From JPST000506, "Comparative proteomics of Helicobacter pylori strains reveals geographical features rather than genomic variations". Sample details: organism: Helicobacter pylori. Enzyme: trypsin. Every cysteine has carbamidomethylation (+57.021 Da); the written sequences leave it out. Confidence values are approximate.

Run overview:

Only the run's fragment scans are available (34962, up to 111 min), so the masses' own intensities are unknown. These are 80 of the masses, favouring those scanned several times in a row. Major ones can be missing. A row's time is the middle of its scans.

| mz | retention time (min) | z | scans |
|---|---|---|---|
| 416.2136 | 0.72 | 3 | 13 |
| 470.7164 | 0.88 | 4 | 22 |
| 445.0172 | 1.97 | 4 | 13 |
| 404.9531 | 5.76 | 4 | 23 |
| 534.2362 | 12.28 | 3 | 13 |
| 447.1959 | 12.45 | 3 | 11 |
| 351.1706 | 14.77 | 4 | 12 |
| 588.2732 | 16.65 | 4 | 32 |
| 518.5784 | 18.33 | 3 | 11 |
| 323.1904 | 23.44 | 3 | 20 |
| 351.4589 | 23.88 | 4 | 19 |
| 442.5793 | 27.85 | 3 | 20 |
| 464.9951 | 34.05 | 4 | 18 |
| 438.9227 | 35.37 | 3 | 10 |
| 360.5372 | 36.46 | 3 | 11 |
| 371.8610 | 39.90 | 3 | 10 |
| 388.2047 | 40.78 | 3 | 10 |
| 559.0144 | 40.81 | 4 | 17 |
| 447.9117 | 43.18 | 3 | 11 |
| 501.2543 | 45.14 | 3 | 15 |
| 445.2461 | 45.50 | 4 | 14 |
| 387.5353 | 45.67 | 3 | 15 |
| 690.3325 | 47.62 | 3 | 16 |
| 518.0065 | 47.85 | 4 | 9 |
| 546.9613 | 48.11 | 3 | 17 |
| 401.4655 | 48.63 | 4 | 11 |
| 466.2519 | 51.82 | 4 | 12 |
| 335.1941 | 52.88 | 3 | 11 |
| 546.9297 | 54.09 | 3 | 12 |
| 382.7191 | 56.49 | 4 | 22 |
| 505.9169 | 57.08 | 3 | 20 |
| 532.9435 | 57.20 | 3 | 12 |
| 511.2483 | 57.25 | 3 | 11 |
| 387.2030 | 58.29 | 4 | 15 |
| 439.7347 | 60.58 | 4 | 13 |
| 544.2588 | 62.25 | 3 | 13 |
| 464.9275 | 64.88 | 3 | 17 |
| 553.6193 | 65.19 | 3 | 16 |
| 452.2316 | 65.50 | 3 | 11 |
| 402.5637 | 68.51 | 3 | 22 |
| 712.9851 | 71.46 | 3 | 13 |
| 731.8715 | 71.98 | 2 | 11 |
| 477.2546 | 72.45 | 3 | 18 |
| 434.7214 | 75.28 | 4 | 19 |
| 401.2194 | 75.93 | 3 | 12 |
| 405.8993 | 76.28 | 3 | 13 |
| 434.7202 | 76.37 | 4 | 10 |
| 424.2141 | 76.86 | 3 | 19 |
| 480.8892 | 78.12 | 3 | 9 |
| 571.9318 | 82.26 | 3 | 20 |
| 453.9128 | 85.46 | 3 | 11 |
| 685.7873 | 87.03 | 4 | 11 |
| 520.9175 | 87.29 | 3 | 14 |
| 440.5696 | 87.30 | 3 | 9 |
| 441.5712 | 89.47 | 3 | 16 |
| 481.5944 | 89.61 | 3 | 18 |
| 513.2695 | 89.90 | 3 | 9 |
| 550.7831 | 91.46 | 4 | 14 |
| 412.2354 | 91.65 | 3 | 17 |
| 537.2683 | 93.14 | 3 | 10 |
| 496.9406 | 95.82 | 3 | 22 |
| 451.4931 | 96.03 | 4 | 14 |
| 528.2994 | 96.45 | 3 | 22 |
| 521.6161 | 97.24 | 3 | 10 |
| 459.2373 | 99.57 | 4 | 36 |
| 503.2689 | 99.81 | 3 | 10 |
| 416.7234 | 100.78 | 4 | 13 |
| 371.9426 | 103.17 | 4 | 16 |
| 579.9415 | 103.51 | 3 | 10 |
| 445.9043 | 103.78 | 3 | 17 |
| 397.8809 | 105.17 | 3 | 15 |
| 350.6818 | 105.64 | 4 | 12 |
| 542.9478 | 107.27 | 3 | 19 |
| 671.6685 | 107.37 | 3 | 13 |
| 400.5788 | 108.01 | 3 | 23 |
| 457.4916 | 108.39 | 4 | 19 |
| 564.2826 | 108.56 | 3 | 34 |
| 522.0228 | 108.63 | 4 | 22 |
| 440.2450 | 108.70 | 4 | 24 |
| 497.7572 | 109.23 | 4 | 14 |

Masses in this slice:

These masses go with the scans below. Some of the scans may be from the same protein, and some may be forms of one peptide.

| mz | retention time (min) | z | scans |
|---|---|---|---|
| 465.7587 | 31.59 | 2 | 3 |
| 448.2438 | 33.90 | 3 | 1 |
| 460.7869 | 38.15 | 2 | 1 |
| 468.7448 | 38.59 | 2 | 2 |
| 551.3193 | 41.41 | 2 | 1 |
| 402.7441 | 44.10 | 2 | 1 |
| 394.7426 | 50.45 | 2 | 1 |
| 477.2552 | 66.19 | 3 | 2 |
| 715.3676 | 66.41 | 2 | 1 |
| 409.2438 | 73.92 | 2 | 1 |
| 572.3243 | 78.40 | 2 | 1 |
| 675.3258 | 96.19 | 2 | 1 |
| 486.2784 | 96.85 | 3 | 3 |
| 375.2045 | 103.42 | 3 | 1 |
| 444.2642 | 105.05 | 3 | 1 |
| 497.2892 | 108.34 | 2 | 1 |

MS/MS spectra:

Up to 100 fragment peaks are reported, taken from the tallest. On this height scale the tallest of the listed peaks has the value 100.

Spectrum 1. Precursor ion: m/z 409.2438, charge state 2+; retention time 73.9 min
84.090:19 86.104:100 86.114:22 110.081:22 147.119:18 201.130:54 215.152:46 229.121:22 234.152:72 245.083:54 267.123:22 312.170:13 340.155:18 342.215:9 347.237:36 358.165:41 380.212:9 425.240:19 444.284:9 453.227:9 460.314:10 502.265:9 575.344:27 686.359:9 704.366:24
Labelled peaks: 147.119 y1 +K, 234.152 y2 +S, 347.237 y3 +L, 460.314 y4 +L, 575.344 y5 +D, 704.366 y6 +E, 358.165 b3 +IED, 686.359 y6-H2O, 340.155 b3-H2O, 453.227 b4-H2O
Candidates:
1. IEDLLSK (0.99)

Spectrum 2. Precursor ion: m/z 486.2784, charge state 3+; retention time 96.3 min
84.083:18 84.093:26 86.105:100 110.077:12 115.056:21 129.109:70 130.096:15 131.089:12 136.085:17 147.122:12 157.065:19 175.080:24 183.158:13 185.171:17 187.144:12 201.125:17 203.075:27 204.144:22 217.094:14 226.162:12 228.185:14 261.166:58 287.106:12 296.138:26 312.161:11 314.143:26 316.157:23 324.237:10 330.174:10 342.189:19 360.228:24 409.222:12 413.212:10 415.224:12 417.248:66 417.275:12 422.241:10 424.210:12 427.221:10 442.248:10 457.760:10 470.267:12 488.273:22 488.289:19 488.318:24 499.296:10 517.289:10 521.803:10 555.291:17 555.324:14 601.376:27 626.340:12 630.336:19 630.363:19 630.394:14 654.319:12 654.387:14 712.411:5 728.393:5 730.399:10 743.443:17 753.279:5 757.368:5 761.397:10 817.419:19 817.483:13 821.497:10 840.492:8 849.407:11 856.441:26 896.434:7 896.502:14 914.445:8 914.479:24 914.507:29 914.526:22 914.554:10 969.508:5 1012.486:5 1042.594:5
Labelled peaks: 204.144 y2 +GK, 261.166 y3 +G, 360.228 y4 +V, 417.248 y5 +G, 488.289 y6 +A, 601.376 y7 +L, 730.399 y8 +E, 409.222 y9++ +S, 914.507 y10 +P, 457.760 y10++, 1042.594 y11 +K, 521.803 y11++, 203.075 b2 +SD, 316.157 b3 +I, 415.224 b4 +V, 856.441 b8, 969.508 b9 +L, 712.411 y8-H2O, 896.502 y10-H2O, 312.161 internal-SEL-H2O, 314.143 internal-PSE, 330.174 internal-SEL, 427.221 internal-PSEL, 555.291 internal-PSELAG, 84.083 immonium K-NH3
Candidates:
1. SDIVKPSELAGVGGK (0.99)

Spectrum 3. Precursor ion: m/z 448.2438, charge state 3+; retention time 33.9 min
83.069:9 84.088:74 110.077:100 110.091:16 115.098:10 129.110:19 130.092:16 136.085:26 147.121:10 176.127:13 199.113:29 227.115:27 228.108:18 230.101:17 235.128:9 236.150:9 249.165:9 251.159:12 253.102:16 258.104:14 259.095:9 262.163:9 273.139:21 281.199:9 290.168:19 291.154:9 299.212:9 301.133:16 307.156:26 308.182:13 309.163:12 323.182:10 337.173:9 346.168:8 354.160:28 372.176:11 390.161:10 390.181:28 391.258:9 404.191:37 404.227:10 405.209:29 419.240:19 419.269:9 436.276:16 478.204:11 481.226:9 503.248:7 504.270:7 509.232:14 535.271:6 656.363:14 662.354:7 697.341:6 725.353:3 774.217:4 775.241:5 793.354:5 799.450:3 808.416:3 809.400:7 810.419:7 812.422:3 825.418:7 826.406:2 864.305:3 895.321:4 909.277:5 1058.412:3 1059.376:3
Labelled peaks: none made
Candidates: no peptide assigned

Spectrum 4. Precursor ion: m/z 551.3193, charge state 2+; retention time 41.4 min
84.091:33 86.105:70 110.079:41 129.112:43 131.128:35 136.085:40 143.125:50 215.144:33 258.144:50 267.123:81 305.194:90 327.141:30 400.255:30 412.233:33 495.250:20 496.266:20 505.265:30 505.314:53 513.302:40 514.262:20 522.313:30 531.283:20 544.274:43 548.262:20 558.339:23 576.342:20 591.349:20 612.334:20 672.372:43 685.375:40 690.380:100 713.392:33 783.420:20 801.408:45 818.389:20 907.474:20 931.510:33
Labelled peaks: 305.194 y3 +GTK, 505.314 y5 +SL, 576.342 y6 +A, 690.380 y7 +N, 931.510 y9 +LQ, 400.255 y4-H2O, 558.339 y6-H2O, 672.372 y7-H2O, 801.408 y8-NH3, 143.125 a2, 258.144 internal-SLG
Candidates:
1. AVLQNASLGTK (0.99)

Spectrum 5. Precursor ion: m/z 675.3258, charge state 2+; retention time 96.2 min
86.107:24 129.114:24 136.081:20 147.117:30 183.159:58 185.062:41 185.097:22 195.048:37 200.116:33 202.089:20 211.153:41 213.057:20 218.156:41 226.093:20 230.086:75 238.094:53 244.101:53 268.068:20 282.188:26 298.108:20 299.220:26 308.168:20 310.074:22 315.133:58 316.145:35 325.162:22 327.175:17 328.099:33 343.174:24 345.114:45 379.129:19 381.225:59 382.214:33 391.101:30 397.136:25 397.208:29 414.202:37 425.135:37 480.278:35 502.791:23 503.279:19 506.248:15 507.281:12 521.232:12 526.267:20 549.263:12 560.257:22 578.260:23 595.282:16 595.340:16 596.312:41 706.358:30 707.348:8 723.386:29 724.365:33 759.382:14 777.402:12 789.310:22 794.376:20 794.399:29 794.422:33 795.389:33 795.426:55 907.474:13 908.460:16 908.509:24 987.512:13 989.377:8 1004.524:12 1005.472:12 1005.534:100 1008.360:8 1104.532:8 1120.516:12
Labelled peaks: 147.117 y1 +K, 218.156 y2 +A, 381.225 y3 +Y, 480.278 y4 +V, 595.340 y5 +D, 723.386 y6 +Q, 794.399 y7 +A, 502.791 y9++ +PI, 230.086 b2 +DN, 345.114 b3 +D, 706.358 y6-NH3, 777.402 y7-NH3, 987.512 y9-NH3, 213.057 b2-NH3, 328.099 b3-NH3, 425.135 b4-NH3, 202.089 a2, 282.188 internal-PIA, 315.133 internal-AQD, 343.174 internal-QDV, 136.081 immonium Y, 795.389 y7 isotope
Candidates:
1. DNDPIAQDVYAK isolated at M+1 (0.60)
2. DNDPIAQ[+0.9840]DVYAK (0.25)
3. something else (0.15)
Either deamidation, or the instrument picked a heavier isotope.

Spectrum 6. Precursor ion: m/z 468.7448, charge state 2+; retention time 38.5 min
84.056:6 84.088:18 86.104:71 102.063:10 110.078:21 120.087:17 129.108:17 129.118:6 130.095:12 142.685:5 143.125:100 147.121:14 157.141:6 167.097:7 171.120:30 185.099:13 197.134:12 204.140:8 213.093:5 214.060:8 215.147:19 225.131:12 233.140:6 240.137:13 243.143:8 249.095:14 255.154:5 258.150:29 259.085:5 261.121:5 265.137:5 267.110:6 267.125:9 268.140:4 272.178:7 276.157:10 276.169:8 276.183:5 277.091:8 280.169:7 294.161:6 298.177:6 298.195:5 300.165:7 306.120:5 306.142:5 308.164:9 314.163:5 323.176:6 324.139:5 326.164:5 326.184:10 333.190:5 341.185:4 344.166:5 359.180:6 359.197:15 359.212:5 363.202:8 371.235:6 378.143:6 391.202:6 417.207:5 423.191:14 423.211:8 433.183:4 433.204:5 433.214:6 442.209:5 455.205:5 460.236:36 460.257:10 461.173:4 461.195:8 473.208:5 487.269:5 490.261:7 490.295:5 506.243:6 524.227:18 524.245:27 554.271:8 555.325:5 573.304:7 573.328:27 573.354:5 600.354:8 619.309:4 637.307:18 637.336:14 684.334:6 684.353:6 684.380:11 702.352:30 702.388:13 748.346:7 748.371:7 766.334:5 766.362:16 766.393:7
Labelled peaks: 276.157 y2 +EK, 423.191 y3 +M[+15.9949], 524.245 y4 +T, 637.336 y5 +L, 766.362 y6 +E, 171.120 b2 +GL, 300.165 b3 +E, 258.150 y2-H2O, 359.197 y3-CH4SO, 506.243 y4-H2O, 573.328 y5-CH4SO, 619.309 y5-H2O, 748.346 y6-H2O, 460.236 prec-NH3++
Candidates:
1. GLELTM[+15.9949]EK (0.99)

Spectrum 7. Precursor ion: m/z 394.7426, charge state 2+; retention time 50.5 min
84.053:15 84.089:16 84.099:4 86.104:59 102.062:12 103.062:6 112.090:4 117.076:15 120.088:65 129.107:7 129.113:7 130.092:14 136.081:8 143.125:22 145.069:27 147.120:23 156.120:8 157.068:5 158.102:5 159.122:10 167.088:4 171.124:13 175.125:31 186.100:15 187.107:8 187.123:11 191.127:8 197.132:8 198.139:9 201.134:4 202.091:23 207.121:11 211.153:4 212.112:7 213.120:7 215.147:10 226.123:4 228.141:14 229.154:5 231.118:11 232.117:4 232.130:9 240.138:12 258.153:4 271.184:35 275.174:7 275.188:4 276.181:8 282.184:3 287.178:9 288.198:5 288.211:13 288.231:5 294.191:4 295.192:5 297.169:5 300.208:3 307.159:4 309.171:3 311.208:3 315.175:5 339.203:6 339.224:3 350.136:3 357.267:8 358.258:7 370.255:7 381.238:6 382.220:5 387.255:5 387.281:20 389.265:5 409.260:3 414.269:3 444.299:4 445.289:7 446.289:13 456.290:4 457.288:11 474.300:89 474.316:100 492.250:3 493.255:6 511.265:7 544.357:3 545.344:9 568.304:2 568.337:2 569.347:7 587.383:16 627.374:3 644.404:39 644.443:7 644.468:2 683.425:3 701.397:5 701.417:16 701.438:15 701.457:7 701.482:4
Labelled peaks: 175.125 y1 +R, 288.198 y2 +L, 387.281 y3 +V, 474.300 y4 +S, 587.383 y5 +I, 294.191 y5++, 644.404 y6 +G, 701.438 y7 +G, 315.175 b4, 271.184 y2-NH3, 370.255 y3-NH3, 456.290 y4-H2O, 457.288 y4-NH3, 627.374 y6-NH3, 683.425 y7-H2O, 129.113 immonium R
Candidates:
1. SGGISVLR (0.99)

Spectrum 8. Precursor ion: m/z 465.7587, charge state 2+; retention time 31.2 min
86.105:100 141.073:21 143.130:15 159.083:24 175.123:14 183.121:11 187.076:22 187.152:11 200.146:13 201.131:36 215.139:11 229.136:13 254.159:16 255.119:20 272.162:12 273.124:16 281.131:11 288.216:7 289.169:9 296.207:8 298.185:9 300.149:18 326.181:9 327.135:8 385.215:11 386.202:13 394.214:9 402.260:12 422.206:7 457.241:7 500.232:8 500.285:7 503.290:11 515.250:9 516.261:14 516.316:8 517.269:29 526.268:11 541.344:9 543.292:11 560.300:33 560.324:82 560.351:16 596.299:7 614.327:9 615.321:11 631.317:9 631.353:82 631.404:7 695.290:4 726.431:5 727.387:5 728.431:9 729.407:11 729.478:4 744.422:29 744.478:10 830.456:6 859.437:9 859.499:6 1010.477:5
Labelled peaks: 175.123 y1 +R, 402.260 y3 +NI, 503.290 y4 +T, 560.324 y5 +G, 631.353 y6 +A, 744.422 y7 +L, 859.437 y8 +D, 187.076 b2 +AD, 300.149 b3 +L, 385.215 y3-NH3, 543.292 y5-NH3, 614.327 y6-NH3, 726.431 y7-H2O, 727.387 y7-NH3, 272.162 a3, 457.241 prec-NH3++, 273.124 internal-GTN, 386.202 internal-GTNI
Candidates:
1. ADLAGTNIR (0.99)

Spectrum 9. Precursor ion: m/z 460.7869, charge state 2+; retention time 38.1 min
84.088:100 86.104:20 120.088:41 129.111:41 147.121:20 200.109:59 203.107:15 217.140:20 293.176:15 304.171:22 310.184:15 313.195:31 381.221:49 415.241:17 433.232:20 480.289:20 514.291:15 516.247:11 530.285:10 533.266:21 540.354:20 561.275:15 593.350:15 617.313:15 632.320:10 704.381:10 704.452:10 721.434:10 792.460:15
Labelled peaks: 381.221 y3 +SFK, 480.289 y4 +V, 593.350 y5 +L, 721.434 y6 +Q, 792.460 y7 +A, 540.354 b5, 704.381 y6-NH3, 310.184 b3-H2O, 313.195 internal-AQL
Candidates:
1. KAQLVSFK (0.99)

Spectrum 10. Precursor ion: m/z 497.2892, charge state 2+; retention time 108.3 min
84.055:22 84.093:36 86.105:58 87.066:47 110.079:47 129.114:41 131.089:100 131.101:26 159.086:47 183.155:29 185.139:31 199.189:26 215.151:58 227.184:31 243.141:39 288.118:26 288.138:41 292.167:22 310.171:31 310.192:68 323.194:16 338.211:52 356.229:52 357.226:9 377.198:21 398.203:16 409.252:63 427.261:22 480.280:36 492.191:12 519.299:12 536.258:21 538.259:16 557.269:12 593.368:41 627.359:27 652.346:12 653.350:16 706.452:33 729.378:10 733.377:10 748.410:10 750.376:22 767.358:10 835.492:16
Labelled peaks: 310.171 y2 +YK, 409.252 y3 +V, 480.280 y4 +A, 593.368 y5 +I, 706.452 y6 +L, 835.492 y7 +E, 288.118 b3 +SAE, 292.167 y2-H2O
Candidates:
1. SAELIAVYK (0.99)

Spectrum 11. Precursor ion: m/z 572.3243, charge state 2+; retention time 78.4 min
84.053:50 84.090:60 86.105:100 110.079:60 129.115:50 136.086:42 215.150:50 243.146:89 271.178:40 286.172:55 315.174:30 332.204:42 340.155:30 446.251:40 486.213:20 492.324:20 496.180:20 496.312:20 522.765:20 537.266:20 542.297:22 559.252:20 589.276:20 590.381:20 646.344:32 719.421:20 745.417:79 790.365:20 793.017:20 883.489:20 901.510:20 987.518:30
Labelled peaks: 332.204 y3 +GQK, 446.251 y4 +N, 646.344 y6 +SL, 745.417 y7 +V, 901.510 y9 +GV, 315.174 y3-NH3, 542.297 y5-NH3, 883.489 y9-H2O, 286.172 internal-VVS
Candidates:
1. LEGVVSLNGQK (0.99)

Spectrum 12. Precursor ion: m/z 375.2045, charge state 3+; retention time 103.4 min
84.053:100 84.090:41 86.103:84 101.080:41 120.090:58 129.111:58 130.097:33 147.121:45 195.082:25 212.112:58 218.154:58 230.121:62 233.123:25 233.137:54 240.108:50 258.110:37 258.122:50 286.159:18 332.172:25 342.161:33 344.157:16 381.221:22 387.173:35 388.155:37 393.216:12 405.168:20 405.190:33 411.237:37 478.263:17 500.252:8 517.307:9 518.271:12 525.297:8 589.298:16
Labelled peaks: 218.154 y2 +AK, 381.221 y3 +Y, 478.263 y4 +P, 258.110 b2 +QE, 405.168 b3 +F, 518.271 b4 +L, 589.298 y5-NH3, 240.108 b2-H2O, 387.173 b3-H2O, 388.155 b3-NH3, 500.252 b4-H2O, 230.121 a2
Candidates:
1. QEFLQPYAK (0.99)

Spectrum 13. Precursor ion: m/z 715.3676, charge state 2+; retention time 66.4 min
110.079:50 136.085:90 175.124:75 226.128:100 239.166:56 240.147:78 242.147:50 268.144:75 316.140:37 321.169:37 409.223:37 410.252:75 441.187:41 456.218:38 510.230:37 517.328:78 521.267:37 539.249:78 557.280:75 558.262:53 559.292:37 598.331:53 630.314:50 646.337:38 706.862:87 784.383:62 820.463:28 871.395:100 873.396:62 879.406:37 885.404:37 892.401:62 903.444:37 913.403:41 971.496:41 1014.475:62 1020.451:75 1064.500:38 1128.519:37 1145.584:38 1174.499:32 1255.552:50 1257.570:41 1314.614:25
Labelled peaks: 175.124 y1 +R, 517.328 y4 +TIQ, 646.337 y5 +E, 903.444 y7 +AW, 1145.584 y9 +QN, 784.383 b6, 913.403 b7 +E, 1014.475 b8 +T, 1128.519 y9-NH3, 268.144 b2-NH3, 510.230 b4-NH3, 706.862 prec-NH3++
Candidates:
1. RQQNAWETIQR (0.99)

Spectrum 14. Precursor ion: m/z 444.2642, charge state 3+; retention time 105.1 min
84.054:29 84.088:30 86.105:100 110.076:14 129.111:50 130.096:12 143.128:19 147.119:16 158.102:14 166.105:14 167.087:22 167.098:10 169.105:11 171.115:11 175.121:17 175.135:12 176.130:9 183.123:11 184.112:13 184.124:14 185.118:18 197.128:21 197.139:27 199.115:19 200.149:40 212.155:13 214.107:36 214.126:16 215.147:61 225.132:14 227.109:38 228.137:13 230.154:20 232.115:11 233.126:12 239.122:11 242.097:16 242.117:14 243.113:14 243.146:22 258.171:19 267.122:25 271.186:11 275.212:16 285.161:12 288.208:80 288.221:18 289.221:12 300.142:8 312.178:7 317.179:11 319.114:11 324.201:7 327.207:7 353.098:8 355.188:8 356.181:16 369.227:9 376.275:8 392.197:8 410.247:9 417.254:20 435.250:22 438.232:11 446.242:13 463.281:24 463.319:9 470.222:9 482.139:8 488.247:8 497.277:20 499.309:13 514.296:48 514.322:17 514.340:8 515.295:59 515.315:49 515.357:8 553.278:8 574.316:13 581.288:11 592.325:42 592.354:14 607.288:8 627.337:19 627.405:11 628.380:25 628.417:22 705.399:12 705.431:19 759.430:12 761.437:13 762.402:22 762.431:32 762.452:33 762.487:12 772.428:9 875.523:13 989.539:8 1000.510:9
Labelled peaks: 275.212 y2 +KK, 463.281 y4 +ST, 592.325 y5 +E, 705.399 y6 +I, 762.431 y7 +G, 875.523 y8 +L, 989.539 y9 +N, 258.171 y2-NH3, 446.242 y4-NH3, 574.316 y5-H2O, 592.354 y11-H2O++, 225.132 b2-H2O, 324.201 b3-H2O, 438.232 b4-H2O, 215.147 a2
Candidates:
1. ELVNLGIESTKK (0.90)

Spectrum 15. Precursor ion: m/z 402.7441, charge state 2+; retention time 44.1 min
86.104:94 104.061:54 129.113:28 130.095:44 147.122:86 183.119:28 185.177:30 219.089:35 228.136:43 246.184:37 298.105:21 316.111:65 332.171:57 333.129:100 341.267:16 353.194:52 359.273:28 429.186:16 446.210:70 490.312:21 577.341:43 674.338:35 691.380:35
Labelled peaks: 246.184 y2 +VK, 359.273 y3 +L, 490.312 y4 +M, 577.341 y5 +S, 691.380 y6 +N, 228.136 b2 +LN, 446.210 b4 +SM, 429.186 b4-NH3, 332.171 internal-SML, 333.129 internal-NSM
Candidates:
1. LNSMLVK (0.99)

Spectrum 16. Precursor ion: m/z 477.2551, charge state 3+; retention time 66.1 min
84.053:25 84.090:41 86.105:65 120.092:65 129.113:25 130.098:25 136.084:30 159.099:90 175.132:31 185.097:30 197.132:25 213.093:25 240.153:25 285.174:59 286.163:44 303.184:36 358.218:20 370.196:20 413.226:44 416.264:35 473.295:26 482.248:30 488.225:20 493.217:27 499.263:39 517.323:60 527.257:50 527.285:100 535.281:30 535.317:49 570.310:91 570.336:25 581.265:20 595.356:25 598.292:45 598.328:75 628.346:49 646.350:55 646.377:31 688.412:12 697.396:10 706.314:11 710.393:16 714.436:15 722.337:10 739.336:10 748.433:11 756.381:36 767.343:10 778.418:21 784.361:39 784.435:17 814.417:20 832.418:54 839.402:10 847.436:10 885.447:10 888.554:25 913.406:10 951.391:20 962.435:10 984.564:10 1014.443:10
Same neutral mass as scan 13, in a different charge state and at about the same time. The peaks in common include that scan's b7, y4 and y5.
Labelled peaks: 303.184 y2 +QR, 416.264 y3 +I, 517.323 y4 +T, 646.350 y5 +E, 832.418 y6 +W, 285.174 b2 +RQ, 413.226 b3 +Q, 527.257 b4 +N, 598.292 b5 +A, 784.361 b6 +W, 913.406 b7 +E, 1014.443 b8 +T, 628.346 y5-H2O, 814.417 y6-H2O, 885.447 y7-H2O, 581.265 b5-NH3, 767.343 b6-NH3, 129.113 a1, 499.263 a4, 570.310 a5, 756.381 a6
Candidates:
1. RQQNAWETIQR (0.99)

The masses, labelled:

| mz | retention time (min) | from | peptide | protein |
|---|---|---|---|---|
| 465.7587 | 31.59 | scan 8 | ADLAGTNIR | NAD(P)-dependent oxidoreductase (A0AAC8SAK0) |
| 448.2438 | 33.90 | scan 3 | no label | - |
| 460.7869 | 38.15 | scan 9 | KAQLVSFK | Methyl-accepting chemotaxis protein (A0A7K1NZ06) |
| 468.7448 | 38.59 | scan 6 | GLELTM[+15.9949]EK | grpE |
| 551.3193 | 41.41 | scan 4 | AVLQNASLGTK | a variant or close relative of nnr |
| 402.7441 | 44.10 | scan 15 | LNSMLVK | lpxC |
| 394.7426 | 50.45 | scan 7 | SGGISVLR | thiM |
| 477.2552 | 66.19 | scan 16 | RQQNAWETIQR | Beta-alanine synthetase (A0A238GVM6) |
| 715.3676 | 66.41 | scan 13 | RQQNAWETIQR | Beta-alanine synthetase (A0A238GVM6) |
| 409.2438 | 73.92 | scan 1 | IEDLLSK | a variant or close relative of thrS |
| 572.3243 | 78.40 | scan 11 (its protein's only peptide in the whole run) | LEGVVSLNGQK | fliD (rests on one peptide) |
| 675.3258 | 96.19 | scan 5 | DNDPIAQDVYAK isolated at M+1 (uncertain) | rpoBC, if the peptide is right |
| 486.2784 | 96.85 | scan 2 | SDIVKPSELAGVGGK | rpoBC |
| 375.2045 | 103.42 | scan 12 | QEFLQPYAK | zwf |
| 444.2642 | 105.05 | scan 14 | ELVNLGIESTKK | hcpA |
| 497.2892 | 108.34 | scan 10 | SAELIAVYK | thrS |

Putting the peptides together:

- Scans 1 and 10: 2 peptides of Threonine--tRNA ligase (thrS, P56071) or of its close relatives.